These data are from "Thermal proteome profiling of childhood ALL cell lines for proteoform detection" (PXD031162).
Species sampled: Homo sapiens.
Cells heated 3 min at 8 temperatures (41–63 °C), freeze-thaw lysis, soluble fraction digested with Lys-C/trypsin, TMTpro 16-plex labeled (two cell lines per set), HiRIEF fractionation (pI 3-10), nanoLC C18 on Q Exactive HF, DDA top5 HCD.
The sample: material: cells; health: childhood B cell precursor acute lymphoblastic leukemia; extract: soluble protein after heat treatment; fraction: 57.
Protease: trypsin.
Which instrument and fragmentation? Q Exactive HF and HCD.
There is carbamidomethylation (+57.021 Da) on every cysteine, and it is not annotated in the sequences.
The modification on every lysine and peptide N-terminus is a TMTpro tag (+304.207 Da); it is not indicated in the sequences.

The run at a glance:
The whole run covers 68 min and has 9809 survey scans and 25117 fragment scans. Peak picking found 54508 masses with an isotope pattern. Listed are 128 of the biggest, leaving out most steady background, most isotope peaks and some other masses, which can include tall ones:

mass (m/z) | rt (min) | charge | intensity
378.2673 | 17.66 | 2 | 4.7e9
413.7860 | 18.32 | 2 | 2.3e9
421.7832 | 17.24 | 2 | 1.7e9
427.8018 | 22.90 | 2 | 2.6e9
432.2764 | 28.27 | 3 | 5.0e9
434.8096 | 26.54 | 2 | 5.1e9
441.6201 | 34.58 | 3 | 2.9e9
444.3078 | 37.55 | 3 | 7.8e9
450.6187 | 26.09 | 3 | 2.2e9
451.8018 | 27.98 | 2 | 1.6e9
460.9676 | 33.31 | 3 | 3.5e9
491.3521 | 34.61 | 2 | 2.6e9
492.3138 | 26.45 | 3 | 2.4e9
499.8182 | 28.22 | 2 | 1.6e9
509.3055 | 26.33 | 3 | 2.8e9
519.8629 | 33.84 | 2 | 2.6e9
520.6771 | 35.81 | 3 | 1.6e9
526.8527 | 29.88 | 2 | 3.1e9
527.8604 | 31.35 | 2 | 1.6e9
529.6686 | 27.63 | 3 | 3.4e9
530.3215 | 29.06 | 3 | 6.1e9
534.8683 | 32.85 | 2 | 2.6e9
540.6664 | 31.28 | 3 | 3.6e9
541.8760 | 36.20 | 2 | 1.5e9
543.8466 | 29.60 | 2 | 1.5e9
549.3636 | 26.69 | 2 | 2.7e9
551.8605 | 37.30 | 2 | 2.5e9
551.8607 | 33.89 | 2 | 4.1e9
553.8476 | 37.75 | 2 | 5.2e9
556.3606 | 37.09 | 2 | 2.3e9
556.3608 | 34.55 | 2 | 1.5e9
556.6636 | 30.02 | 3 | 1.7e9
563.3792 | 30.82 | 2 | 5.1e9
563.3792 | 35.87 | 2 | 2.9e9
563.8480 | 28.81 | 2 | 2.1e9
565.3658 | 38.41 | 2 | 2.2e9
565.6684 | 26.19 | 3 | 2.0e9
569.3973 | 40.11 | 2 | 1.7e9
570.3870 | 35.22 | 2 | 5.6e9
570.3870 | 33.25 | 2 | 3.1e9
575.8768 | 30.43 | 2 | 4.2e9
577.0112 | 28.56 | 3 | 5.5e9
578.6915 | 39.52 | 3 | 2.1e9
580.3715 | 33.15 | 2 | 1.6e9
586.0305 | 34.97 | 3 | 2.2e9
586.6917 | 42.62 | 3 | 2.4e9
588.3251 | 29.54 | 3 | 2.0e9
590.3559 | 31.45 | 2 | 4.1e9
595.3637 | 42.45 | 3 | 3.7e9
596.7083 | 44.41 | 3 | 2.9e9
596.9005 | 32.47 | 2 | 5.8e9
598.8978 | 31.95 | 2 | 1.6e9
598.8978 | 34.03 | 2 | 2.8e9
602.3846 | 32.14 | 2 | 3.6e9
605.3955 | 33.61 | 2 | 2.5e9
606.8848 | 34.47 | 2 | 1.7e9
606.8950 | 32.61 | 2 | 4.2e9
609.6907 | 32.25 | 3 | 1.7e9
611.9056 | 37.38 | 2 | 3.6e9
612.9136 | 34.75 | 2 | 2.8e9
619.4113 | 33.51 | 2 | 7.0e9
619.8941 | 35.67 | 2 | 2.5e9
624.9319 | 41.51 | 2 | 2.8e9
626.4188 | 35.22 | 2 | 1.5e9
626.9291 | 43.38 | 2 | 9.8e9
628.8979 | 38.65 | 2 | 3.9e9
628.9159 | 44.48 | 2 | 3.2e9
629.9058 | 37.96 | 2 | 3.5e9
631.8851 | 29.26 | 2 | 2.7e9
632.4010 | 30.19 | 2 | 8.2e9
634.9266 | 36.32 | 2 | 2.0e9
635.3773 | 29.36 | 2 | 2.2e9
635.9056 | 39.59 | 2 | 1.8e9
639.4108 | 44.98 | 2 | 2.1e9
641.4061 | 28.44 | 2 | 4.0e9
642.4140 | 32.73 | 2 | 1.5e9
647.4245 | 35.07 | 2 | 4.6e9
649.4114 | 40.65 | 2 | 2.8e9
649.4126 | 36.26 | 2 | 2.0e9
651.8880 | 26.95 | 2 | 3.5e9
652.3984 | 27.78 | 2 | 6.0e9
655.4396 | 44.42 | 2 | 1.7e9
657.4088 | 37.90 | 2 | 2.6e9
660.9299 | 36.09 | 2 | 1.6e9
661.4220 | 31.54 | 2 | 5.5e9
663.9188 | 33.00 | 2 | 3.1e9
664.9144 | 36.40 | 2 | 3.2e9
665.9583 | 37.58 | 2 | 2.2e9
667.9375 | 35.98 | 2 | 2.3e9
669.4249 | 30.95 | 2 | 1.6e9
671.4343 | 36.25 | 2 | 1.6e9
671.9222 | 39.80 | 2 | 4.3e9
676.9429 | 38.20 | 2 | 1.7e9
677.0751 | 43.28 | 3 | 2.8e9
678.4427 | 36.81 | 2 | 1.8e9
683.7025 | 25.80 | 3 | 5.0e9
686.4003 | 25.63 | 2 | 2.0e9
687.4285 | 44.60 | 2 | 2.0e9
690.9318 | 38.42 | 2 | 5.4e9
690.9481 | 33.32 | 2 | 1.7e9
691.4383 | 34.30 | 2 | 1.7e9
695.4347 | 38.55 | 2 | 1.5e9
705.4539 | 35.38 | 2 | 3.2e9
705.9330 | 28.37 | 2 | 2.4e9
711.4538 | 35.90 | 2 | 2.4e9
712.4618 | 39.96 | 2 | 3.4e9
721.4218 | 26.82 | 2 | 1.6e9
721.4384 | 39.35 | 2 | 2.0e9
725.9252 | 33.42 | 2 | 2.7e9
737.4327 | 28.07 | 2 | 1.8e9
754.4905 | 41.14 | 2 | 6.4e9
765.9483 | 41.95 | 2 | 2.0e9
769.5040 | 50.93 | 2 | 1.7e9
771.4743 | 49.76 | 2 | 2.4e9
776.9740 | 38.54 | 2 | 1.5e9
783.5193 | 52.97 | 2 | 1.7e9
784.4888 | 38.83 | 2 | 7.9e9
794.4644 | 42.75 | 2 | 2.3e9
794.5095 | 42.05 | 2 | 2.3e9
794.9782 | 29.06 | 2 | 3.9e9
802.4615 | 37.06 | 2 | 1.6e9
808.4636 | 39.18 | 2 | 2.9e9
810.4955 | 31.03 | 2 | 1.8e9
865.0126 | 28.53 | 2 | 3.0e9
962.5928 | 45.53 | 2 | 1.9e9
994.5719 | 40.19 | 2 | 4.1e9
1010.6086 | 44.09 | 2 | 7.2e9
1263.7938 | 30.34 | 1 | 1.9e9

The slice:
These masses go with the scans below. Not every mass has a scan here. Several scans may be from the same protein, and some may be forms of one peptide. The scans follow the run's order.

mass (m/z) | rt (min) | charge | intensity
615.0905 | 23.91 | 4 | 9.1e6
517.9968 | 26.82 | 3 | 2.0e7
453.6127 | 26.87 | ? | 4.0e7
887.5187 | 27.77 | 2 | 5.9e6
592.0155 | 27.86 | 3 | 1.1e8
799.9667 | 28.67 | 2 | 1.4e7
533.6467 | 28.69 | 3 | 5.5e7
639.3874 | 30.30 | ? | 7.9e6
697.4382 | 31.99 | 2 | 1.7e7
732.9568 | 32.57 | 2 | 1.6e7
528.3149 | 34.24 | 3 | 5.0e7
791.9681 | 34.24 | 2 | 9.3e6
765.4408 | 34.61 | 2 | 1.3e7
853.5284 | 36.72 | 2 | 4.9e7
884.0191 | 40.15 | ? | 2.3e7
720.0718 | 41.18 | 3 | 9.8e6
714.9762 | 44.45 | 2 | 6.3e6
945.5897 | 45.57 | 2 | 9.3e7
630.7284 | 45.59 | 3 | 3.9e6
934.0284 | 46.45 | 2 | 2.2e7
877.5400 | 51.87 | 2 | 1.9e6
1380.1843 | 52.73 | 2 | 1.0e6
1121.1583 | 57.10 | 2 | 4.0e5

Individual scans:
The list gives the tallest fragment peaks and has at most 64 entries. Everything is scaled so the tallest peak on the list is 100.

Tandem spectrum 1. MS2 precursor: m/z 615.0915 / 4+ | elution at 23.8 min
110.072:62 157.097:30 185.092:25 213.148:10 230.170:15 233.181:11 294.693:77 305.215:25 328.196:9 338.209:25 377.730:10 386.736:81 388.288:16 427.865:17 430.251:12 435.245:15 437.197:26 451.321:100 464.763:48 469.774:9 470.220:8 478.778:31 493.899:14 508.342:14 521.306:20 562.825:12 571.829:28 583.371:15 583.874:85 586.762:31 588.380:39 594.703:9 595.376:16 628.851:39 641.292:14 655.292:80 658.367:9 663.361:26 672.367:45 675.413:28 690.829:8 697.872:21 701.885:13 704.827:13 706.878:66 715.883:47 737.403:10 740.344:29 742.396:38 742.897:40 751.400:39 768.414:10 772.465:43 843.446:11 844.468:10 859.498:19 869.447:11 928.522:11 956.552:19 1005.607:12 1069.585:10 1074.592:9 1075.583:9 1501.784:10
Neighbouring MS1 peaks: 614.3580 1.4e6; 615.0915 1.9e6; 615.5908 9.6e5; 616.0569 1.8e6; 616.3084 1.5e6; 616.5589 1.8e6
Plausible peptides:
#1 PRPSADLTNSSAPSPSHK (very strong, 99%)
From: Serine/threonine-protein kinase MARK2 (MARK2, Q7KZI7)
Matched peaks:
110.072 H immonium
157.097 internal-PS-CO
185.092 internal-PS
294.693 y2(2+)
305.215 tag ion
338.209 y3(2+)
377.730 y4-H2O(2+)
386.736 y4(2+)
430.251 y5(2+)
451.321 y1
464.763 b6(2+)
469.774 y6-H2O(2+)
478.778 y6(2+)
521.306 b7(2+)
562.825 b8-H2O(2+)
571.829 b8(2+)
588.380 y2
628.851 b9(2+)
663.361 b10-H2O(2+)
672.367 b10(2+)
675.413 y3
706.878 b11-H2O(2+)
715.883 b11(2+)
742.396 b12-H2O(2+)
742.897 b12-H2O(2+) 13C
751.400 b12(2+)
772.465 y4
843.446 b14(2+)
859.498 y5
928.522 b6
956.552 y6
1501.784 b12

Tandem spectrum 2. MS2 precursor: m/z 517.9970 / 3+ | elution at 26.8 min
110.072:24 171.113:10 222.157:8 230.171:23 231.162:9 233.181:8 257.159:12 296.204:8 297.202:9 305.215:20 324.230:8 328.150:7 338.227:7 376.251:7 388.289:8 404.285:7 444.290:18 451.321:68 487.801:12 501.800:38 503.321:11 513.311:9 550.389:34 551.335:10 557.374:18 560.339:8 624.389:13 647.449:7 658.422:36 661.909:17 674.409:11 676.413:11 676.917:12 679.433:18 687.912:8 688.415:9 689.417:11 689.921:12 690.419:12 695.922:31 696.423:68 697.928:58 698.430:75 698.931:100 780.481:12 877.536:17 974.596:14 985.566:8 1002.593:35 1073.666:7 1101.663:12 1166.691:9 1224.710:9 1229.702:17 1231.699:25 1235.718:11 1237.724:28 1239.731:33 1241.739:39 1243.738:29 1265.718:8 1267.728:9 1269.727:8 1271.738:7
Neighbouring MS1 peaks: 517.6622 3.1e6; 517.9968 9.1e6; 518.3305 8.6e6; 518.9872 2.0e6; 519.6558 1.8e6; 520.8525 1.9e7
Plausible peptides:
#1 RLTPTEVK (very strong, 99%)
From: Proteasome subunit alpha type-2 (PSMA2, P25787)
Matched peaks:
231.162 b1(2+)
305.215 tag ion
328.150 internal-PTE
338.227 b3(2+)
451.321 y1
501.800 b6(2+)
550.389 y2
551.335 b7(2+)
557.374 b2-NH3
647.449 a3
658.422 b3-NH3
679.433 y3
780.481 y4
877.536 y5
974.596 a6
985.566 b6-NH3
1002.593 b6
1073.666 y7-H2O
1101.663 b7

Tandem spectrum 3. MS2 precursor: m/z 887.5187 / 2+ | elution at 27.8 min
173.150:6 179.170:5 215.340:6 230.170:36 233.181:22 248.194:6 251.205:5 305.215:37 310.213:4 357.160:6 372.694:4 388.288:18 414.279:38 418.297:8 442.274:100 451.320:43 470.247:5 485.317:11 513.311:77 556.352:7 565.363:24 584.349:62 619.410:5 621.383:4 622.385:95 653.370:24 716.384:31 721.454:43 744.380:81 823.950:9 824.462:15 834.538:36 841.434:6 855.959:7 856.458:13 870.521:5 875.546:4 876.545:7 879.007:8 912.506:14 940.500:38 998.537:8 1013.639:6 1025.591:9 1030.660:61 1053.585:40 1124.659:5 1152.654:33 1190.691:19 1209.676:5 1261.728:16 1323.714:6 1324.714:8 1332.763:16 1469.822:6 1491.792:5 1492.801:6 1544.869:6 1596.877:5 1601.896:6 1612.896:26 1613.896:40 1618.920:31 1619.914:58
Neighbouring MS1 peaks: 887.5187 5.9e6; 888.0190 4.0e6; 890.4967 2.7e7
Plausible peptides:
#1 HAACPVLVGNK (very strong, 99%)
From: Prolyl 4-hydroxylase subunit alpha-1 (P4HA1, P13674)
Matched peaks:
305.215 tag ion
310.213 internal-PVL
357.160 internal-CPV
414.279 a1
442.274 b1
451.320 y1
470.247 internal-CPVL
485.317 a2
513.311 b2
556.352 a3
565.363 y2
584.349 b3
622.385 y3
716.384 a4
721.454 y4
744.380 b4
834.538 y5
841.434 b5
879.007 prec-NH3(2+)
912.506 a6
940.500 b6
1013.639 y7-NH3
1025.591 a7
1030.660 y7
1053.585 b7
1124.659 a8
1152.654 b8
1190.691 y8
1209.676 b9
1261.728 y9
1323.714 b10
1324.714 b10 13C
1332.763 y10

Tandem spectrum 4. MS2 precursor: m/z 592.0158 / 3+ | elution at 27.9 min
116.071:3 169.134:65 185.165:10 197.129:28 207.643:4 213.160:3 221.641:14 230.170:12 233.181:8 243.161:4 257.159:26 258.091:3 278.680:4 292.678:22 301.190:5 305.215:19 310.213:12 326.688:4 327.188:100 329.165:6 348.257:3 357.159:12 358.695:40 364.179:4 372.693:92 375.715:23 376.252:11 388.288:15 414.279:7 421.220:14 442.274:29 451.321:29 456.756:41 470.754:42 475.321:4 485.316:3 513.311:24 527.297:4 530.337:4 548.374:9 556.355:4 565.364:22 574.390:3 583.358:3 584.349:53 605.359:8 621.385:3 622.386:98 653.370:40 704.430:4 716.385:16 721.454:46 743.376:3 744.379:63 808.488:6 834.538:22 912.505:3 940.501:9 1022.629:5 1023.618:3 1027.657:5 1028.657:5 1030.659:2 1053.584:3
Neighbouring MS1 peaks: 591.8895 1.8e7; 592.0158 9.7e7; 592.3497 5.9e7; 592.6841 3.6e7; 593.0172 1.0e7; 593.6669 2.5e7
The same neutral mass as scan 3, at another charge and at about the same time. Shared peaks include scan 3's b6, b7, y1, y2, y3, y4, y5 and y7.
Plausible peptides:
#1 HAACPVLVGNK (very strong, 99%)
From: Prolyl 4-hydroxylase subunit alpha-1 (P4HA1, P13674)
Matched peaks:
169.134 internal-PV-CO
185.165 internal-VL-CO
197.129 internal-PV
213.160 internal-VL
221.641 b1(2+)
257.159 b2(2+)
258.091 internal-CP
292.678 b3(2+)
305.215 tag ion
310.213 internal-PVL
357.159 internal-CPV
372.693 b4(2+)
414.279 a1
421.220 b5(2+)
442.274 b1
451.321 y1
470.754 b6(2+)
485.316 a2
513.311 b2
527.297 b7(2+)
556.355 a3
565.364 y2
584.349 b3
605.359 y3-NH3
622.386 y3
704.430 y4-NH3
716.385 a4
721.454 y4
744.379 b4
834.538 y5
912.505 a6
940.501 b6
1030.659 y7
1053.584 b7

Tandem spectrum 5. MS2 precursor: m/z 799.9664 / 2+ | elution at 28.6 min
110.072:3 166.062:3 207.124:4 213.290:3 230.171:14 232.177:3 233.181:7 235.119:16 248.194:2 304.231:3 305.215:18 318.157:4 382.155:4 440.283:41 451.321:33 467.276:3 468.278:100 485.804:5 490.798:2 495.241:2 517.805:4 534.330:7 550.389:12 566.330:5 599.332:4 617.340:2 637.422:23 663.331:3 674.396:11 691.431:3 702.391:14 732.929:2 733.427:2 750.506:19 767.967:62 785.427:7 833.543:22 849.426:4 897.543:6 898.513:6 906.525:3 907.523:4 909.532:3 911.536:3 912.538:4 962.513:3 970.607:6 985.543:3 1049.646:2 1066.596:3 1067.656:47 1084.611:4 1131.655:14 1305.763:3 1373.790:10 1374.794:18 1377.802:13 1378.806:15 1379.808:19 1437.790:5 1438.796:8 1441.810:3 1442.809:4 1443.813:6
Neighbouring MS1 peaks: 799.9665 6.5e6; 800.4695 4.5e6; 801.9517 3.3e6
Plausible peptides:
#1 YPHM[+15.9949]LSVK (very strong, 99%)
From: U6 snRNA-associated Sm-like protein LSm2 (LSM2, Q9Y333)
Matched peaks:
110.072 H immonium
207.124 internal-PH-CO
235.119 internal-PH
305.215 tag ion
382.155 internal-PHM[+15.9949]
440.283 a1
451.321 y1
468.278 b1
485.804 y6-CH4SO(2+)
495.241 internal-PHM[+15.9949]L
517.805 y6(2+)
534.330 y7-CH4SO(2+)
550.389 y2
566.330 y7(2+)
637.422 y3
674.396 a3
702.391 b3
750.506 y4
767.967 prec-CH4SO(2+)
785.427 b4-CH4SO
833.543 y5-CH4SO
849.426 b4
897.543 y5
898.513 b5-CH4SO
962.513 b5
970.607 y6-CH4SO
985.543 b6-CH4SO
1067.656 y7-CH4SO
1084.611 b7-CH4SO
1131.655 y7

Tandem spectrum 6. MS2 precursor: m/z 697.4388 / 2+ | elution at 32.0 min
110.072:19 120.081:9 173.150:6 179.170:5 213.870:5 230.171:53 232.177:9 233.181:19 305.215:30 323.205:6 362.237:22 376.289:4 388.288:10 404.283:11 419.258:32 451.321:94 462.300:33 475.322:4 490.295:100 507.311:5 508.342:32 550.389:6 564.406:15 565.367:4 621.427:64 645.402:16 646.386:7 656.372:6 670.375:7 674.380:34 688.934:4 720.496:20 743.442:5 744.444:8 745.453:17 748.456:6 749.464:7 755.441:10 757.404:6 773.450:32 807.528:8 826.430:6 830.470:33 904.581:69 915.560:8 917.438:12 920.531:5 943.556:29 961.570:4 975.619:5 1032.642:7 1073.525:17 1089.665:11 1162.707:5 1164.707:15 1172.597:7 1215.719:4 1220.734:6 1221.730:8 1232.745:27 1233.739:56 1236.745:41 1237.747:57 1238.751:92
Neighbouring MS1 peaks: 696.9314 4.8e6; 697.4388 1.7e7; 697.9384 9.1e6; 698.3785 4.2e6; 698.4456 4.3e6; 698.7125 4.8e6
Plausible peptides:
#1 GGAPSVGIK (very strong, 99%)
From: Proteasome subunit alpha type-2 (PSMA2, P25787)
Matched peaks:
305.215 tag ion
362.237 b1
419.258 b2
451.321 y1
462.300 a3
490.295 b3
564.406 y2
621.427 y3
646.386 a5
656.372 b5-H2O
674.380 b5
720.496 y4
745.453 a6
755.441 b6-H2O
773.450 b6
807.528 y5
830.470 b7
904.581 y6
915.560 a8
943.556 b8
975.619 y7
1032.642 y8

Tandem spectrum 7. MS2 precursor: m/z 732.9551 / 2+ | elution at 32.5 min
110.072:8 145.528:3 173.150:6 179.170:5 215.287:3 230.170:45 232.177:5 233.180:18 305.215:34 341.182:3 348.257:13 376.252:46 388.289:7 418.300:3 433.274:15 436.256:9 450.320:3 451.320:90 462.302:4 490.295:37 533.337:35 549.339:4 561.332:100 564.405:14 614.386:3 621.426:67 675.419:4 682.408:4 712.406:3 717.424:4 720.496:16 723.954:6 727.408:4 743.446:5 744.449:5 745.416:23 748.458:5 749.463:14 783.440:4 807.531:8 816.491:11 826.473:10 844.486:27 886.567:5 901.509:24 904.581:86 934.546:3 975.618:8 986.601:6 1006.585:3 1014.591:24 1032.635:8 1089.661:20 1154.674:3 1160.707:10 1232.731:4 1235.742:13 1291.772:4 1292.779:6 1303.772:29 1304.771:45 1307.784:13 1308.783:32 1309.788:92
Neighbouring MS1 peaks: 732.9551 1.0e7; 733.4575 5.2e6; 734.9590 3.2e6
Compared with scan 6, this peptide measures about 71.03 Da heavier. The peaks in common include scan 6's y1, y2, y3, y4, y5, y6, y7 and y8. Shifted by that mass: that scan's b1 to 433.274 (b2 here), b2 to 490.295 (b3 here), b3 to 561.332 (b4 here), b5 to 745.416 (b6 here), b6 to 844.486 (b7 here).
Plausible peptides:
#1 AGGAPSVGIK (very strong, 99%)
From: Proteasome subunit alpha type-2 (PSMA2, P25787)
Matched peaks:
305.215 tag ion
341.182 internal-PSVG
348.257 a1
376.252 b1
433.274 b2
451.320 y1
462.302 a3
490.295 b3
533.337 a4
561.332 b4
564.405 y2
621.426 y3
717.424 a6
720.496 y4
723.954 prec-H2O(2+)
727.408 b6-H2O
745.416 b6
807.531 y5
816.491 a7
826.473 b7-H2O
844.486 b7
886.567 y6-H2O
901.509 b8
904.581 y6
975.618 y7
986.601 a9
1014.591 b9
1032.635 y8
1089.661 y9

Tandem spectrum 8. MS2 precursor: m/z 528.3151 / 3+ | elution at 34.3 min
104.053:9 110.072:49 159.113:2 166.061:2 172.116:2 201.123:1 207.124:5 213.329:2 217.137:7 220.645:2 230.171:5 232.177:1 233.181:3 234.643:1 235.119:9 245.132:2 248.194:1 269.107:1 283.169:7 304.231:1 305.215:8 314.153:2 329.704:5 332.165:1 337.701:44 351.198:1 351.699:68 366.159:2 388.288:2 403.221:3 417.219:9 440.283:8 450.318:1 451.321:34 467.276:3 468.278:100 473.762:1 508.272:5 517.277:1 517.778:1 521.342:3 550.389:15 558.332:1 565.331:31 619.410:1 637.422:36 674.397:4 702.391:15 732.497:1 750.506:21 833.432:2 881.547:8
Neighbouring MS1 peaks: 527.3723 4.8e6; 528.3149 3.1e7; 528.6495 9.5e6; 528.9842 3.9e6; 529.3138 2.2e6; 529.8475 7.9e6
Against scan 5, the neutral mass is about 15.99 Da lighter. Recurring here: scan 5's b1, b3, y1, y2, y3 and y4. Moved by the same mass, divided by the ion's charge: scan 5's b4 to 833.432, y5 to 881.547, y7(2+) to 558.332.
Plausible peptides:
#1 YPHMLSVK (very strong, 99%)
From: U6 snRNA-associated Sm-like protein LSm2 (LSM2, Q9Y333)
Matched peaks:
104.053 M immonium
110.072 H immonium
201.123 internal-LS
207.124 internal-PH-CO
217.137 internal-ML-CO
235.119 internal-PH
245.132 internal-ML
269.107 internal-HM
305.215 tag ion
314.153 internal-MLS-H2O
332.165 internal-MLS
351.699 b3(2+)
366.159 internal-PHM
417.219 b4(2+)
440.283 a1
451.321 y1
468.278 b1
473.762 b5(2+)
508.272 b6-H2O(2+)
517.277 b6(2+)
517.778 b6(2+) 13C
550.389 y2
558.332 y7(2+)
565.331 b2
619.410 y3-H2O
637.422 y3
674.397 a3
702.391 b3
732.497 y4-H2O
750.506 y4
833.432 b4
881.547 y5

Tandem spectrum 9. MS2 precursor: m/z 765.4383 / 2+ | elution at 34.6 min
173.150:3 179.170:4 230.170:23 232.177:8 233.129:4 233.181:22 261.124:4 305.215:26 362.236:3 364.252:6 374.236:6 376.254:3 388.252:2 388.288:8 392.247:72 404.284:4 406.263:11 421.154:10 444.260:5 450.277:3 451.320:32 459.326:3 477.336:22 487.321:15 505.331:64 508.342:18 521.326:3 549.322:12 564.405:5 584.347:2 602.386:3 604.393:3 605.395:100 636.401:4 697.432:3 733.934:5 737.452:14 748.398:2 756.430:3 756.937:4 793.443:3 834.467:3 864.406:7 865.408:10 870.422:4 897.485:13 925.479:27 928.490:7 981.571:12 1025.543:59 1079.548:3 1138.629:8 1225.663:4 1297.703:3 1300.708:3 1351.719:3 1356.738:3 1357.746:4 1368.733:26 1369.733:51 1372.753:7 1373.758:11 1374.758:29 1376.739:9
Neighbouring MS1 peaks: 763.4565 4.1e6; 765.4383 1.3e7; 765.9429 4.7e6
Plausible peptides:
#1 SLPYCPGK (very strong, 99%)
From: Thioredoxin reductase 1, cytoplasmic (TXNRD1, Q16881) (or a close relative)
Matched peaks:
233.129 internal-PY-CO
261.124 internal-PY
305.215 tag ion
364.252 a1
392.247 b1
421.154 internal-PYC
451.320 y1
477.336 a2
487.321 b2-H2O
505.331 b2
508.342 y2
602.386 b3
605.395 y3
748.398 y4-NH3
756.430 prec-H2O(2+)
756.937 prec-H2O(2+) 13C
897.485 a5
925.479 b5
928.490 y5
1025.543 y6
1079.548 b7
1138.629 y7

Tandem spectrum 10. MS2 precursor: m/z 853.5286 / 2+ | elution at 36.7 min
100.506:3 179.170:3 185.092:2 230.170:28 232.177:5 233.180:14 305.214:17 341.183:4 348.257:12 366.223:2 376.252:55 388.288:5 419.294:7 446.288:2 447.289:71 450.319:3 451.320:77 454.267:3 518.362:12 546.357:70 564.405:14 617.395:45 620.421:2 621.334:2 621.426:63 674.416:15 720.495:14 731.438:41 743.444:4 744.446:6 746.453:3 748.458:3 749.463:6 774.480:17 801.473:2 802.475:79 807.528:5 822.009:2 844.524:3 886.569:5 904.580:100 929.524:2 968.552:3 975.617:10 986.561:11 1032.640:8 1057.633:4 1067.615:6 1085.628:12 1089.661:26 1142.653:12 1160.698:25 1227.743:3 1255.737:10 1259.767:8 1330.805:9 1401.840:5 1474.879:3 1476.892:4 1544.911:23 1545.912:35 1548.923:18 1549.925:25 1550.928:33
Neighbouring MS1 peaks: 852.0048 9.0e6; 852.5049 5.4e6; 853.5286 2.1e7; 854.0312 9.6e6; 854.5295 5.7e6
Against scan 7, this peptide measures about 241.15 Da heavier. Recurring here: that scan's y2, y3, y4, y5, y6, y7, y8 and y9. Moved by the same mass: that scan's b2 to 674.416 (b5 here), b3 to 731.438 (b6 here), b4 to 802.475 (b7 here), b6 to 986.561 (b9 here), b7 to 1085.628 (b10 here).
Plausible peptides:
#1 AAVAGGAPSVGIK (very strong, 99%)
From: Proteasome subunit alpha type-2 (PSMA2, P25787)
Matched peaks:
185.092 internal-PS
305.214 tag ion
341.183 internal-PSVG
348.257 a1
376.252 b1
419.294 a2
447.289 b2
451.320 y1
454.267 internal-PSVGI
518.362 a3
546.357 b3
564.405 y2
617.395 b4
621.426 y3
674.416 b5
720.495 y4
731.438 b6
774.480 a7
802.475 b7
807.528 y5
844.524 prec-H2O(2+)
886.569 y6-H2O
904.580 y6
968.552 b9-H2O
975.617 y7
986.561 b9
1032.640 y8
1057.633 a10
1067.615 b10-H2O
1085.628 b10
1089.661 y9
1142.653 b11
1160.698 y10
1227.743 a12
1255.737 b12
1259.767 y11
1330.805 y12

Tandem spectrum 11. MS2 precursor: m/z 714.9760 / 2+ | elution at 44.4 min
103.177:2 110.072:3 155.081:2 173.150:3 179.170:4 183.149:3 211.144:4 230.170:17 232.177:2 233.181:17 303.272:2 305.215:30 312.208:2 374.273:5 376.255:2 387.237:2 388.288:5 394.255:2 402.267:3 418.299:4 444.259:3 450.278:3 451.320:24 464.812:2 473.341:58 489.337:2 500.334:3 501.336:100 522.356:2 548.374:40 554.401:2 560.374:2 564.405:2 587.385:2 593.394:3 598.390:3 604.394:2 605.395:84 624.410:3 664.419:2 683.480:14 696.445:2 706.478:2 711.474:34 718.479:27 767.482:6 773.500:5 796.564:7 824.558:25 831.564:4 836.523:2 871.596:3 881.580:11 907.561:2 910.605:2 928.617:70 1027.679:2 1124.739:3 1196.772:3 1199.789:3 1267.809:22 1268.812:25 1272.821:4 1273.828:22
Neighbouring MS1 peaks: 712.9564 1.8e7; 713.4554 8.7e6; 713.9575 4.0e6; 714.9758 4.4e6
Plausible peptides:
#1 PVPLIGPK (very strong, 99%)
From: Saccharopine dehydrogenase-like oxidoreductase (SCCPDH, Q8NBX0)
Matched peaks:
155.081 internal-GP
183.149 internal-PL-CO
211.144 internal-PL
305.215 tag ion
374.273 a1
402.267 b1
451.320 y1
464.812 y6(2+)
473.341 a2
501.336 b2
548.374 y2
587.385 y3-H2O
598.390 b3
605.395 y3
683.480 a4
711.474 b4
718.479 y4
796.564 a5
824.558 b5
831.564 y5
881.580 b6
928.617 y6
1027.679 y7

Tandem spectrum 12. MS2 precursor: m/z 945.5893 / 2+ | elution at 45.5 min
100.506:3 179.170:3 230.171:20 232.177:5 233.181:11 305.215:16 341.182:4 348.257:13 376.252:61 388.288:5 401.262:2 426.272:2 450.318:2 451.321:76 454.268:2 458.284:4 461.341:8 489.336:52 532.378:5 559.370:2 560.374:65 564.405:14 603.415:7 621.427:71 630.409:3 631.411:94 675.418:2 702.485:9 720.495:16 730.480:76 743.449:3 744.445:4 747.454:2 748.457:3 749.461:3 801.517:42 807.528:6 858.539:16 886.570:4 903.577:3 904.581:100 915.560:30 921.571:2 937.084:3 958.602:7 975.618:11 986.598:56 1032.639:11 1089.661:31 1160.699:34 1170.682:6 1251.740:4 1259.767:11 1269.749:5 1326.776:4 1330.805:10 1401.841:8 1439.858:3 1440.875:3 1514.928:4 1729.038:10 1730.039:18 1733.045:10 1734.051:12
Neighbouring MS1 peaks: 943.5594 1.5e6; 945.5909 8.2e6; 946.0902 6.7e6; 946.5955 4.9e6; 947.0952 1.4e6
Against scan 10, this peptide measures about 184.12 Da heavier. The peaks in common include that scan's y5, y6, y7, y8, y9, y10, y11 and y12. Shifted by that mass: that scan's b2 to 631.411 (b4 here), b3 to 730.480 (b5 here), b4 to 801.517 (b6 here), b5 to 858.539 (b7 here), b6 to 915.560 (b8 here).
Plausible peptides:
#1 ALAAVAGGAPSVGIK (very strong, 99%)
From: Proteasome subunit alpha type-2 (PSMA2, P25787)
Matched peaks:
305.215 tag ion
341.182 internal-PSVG
348.257 a1
376.252 b1
451.321 y1
454.268 internal-PSVGI
461.341 a2
489.336 b2
532.378 a3
560.374 b3
564.405 y2
603.415 y3-H2O
621.427 y3
631.411 b4
702.485 y4-H2O
720.495 y4
730.480 b5
801.517 b6
807.528 y5
858.539 b7
886.570 y6-H2O
904.581 y6
915.560 b8
937.084 prec-NH3(2+)
958.602 a9
975.618 y7
986.598 b9
1032.639 y8
1089.661 y9
1160.699 y10
1170.682 b11
1251.740 b12-H2O
1259.767 y11
1269.749 b12
1326.776 b13
1330.805 y12
1401.841 y13
1439.858 b14
1514.928 y14

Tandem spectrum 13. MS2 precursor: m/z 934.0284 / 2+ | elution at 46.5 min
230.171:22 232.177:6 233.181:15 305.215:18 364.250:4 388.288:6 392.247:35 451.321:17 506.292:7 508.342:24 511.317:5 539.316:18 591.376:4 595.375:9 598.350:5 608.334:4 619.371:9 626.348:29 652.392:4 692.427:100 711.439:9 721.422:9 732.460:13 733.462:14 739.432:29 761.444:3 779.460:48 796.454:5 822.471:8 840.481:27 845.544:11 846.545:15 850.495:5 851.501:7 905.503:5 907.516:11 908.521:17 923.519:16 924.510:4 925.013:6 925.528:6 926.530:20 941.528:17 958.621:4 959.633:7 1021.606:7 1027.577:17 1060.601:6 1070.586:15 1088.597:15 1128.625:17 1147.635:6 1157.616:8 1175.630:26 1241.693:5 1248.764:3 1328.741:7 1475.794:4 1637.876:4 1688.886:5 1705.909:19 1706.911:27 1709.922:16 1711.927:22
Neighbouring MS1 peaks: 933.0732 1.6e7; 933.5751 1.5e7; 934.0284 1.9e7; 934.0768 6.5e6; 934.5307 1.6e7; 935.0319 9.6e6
Plausible peptides:
#1 SFSLTTFSPSGK (very strong, 99%)
From: Proteasome subunit alpha type-2 (PSMA2, P25787)
Matched peaks:
305.215 tag ion
364.250 a1
392.247 b1
451.321 y1
508.342 y2
511.317 a2
539.316 b2
595.375 y3
598.350 a3
608.334 b3-H2O
626.348 b3
692.427 y4
711.439 a4
721.422 b4-H2O
739.432 b4
761.444 y5-H2O
779.460 y5
822.471 b5-H2O
840.481 b5
908.521 y6-H2O
923.519 b6-H2O
926.530 y6
941.528 b6
1027.577 y7
1060.601 a7
1070.586 b7-H2O
1088.597 b7
1128.625 y8
1147.635 a8
1157.616 b8-H2O
1175.630 b8
1328.741 y10

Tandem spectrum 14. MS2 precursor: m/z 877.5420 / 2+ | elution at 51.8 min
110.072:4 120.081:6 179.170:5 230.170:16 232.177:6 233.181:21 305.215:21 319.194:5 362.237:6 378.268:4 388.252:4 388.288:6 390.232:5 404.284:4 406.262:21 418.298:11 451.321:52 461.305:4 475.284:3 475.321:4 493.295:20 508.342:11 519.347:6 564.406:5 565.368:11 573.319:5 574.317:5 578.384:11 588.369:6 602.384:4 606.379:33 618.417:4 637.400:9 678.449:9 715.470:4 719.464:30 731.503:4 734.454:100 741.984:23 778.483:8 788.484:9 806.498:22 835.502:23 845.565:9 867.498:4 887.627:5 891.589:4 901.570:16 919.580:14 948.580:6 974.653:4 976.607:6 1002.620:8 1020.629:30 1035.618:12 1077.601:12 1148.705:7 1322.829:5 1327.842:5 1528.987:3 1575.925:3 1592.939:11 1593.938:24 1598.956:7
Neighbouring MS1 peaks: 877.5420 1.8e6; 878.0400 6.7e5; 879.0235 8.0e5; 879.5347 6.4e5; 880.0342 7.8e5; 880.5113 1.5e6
Plausible peptides:
#1 TSIISLTPWK (very strong, 99%)
From: Protein EVI2B (EVI2B, P34910)
Matched peaks:
305.215 tag ion
378.268 a1
406.262 b1
451.321 y1
475.284 b2-H2O
493.295 b2
578.384 a3
588.369 b3-H2O
606.379 b3
637.400 y2
719.464 b4
734.454 y3
788.484 b5-H2O
806.498 b5
835.502 y4
891.589 a6
901.570 b6-H2O
919.580 b6
948.580 y5
1002.620 b7-H2O
1020.629 b7
1035.618 y6
1148.705 y7

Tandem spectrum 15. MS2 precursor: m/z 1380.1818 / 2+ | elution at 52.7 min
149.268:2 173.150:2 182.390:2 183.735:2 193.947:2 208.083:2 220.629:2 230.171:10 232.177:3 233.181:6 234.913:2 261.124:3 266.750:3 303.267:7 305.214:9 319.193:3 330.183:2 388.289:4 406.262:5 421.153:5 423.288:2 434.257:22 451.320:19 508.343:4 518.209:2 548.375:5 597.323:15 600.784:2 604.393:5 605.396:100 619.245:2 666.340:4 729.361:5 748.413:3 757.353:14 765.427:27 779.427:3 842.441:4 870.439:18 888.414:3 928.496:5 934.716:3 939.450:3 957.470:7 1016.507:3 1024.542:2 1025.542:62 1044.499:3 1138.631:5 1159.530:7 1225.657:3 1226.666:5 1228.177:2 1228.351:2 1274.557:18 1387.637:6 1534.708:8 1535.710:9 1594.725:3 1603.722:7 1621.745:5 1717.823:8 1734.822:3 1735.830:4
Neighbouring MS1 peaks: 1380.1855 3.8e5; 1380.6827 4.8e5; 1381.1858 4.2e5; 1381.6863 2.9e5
Relative to scan 9, the neutral mass is about 1229.49 Da heavier. Shared peaks include scan 9's y1, y2, y3, y5, y6 and y7. Moved by the same mass: scan 9's b1 to 1621.745 (b11 here), b2 to 1734.822 (b12 here).
Plausible peptides:
#1 EYCISSDDLFSLPYCPGK (very strong, 99%)
From: Thioredoxin reductase 1, cytoplasmic (TXNRD1, Q16881)
Matched peaks:
261.124 internal-PY
305.214 tag ion
406.262 a1
421.153 internal-PYC
434.257 b1
451.320 y1
508.343 y2
518.209 internal-PYCP
597.323 b2
605.396 y3
729.361 a3
757.353 b3
765.427 y4
842.441 a4
870.439 b4
928.496 y5
939.450 b5-H2O
957.470 b5
1016.507 a6
1025.542 y6
1044.499 b6
1138.631 y7
1159.530 b7
1225.657 y8
1226.666 y8 13C
1274.557 b8
1387.637 b9
1534.708 b10
1535.710 b10 13C
1603.722 b11-H2O
1621.745 b11
1734.822 b12
1735.830 b12 13C

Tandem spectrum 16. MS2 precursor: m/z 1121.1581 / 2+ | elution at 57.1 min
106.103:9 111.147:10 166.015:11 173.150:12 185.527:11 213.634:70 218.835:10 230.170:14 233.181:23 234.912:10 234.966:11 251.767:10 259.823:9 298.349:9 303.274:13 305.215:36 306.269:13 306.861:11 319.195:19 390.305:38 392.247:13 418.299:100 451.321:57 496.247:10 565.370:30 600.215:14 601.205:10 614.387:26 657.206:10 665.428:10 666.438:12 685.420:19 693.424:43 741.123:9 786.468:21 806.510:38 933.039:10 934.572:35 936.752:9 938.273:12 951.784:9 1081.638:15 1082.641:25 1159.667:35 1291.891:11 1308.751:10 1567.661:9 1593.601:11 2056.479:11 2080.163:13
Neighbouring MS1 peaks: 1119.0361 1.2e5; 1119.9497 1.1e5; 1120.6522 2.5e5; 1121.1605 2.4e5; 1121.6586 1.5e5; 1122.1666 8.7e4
Plausible peptides:
#1 IFQIQFPLYTAYK as its M+1 isotope (very strong, 99%)
From: Ubiquitin carboxyl-terminal hydrolase 34 (USP34, Q70CQ2)
Matched peaks:
305.215 tag ion
390.305 a1
418.299 b1
451.321 y1
565.370 b2
614.387 y2
665.428 a3
685.420 y3
693.424 b3
786.468 y4
806.510 b4
934.572 b5
1081.638 b6
1082.641 b6 13C
1159.667 y7

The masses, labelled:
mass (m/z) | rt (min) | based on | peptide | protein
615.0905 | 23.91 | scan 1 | PRPSADLTNSSAPSPSHK | MARK2
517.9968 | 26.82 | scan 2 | RLTPTEVK | PSMA2
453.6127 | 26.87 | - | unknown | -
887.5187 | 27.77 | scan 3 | HAACPVLVGNK | P4HA1
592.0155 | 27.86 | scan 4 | HAACPVLVGNK | P4HA1
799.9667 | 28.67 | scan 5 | YPHM[+15.9949]LSVK | LSM2
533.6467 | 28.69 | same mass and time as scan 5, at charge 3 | YPHM[+15.9949]LSVK | LSM2
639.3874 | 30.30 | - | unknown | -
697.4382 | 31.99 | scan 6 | GGAPSVGIK | PSMA2
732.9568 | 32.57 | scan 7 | AGGAPSVGIK | PSMA2
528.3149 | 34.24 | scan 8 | YPHMLSVK | LSM2
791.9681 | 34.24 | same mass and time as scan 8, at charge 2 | YPHMLSVK | LSM2
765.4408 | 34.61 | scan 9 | SLPYCPGK | TXNRD1 (or a close relative)
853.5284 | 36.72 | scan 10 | AAVAGGAPSVGIK | PSMA2
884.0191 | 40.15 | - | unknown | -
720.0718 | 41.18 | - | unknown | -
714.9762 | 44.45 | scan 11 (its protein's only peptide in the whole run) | PVPLIGPK | SCCPDH (rests on one peptide)
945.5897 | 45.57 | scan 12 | ALAAVAGGAPSVGIK | PSMA2
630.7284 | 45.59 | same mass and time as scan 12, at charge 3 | ALAAVAGGAPSVGIK | PSMA2
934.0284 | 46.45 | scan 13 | SFSLTTFSPSGK | PSMA2
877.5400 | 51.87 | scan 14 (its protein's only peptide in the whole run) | TSIISLTPWK | EVI2B (rests on one peptide)
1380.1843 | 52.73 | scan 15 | EYCISSDDLFSLPYCPGK | TXNRD1
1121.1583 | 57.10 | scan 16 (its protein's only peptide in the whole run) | IFQIQFPLYTAYK as its M+1 isotope | USP34 (rests on one peptide)

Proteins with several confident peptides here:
- Scans 2, 6, 7, 10, 12 and 13: 6 peptides of Proteasome subunit alpha type-2 (PSMA2, P25787). These scans cover residues 7-18, 25-39 and 220-227 of its 234 residues.
- Scans 9 and 15: 2 peptides of Thioredoxin reductase 1, cytoplasmic (TXNRD1, Q16881). These scans cover residues 325-342 of its 649 residues. 1 of the peptides could also come from a close relative.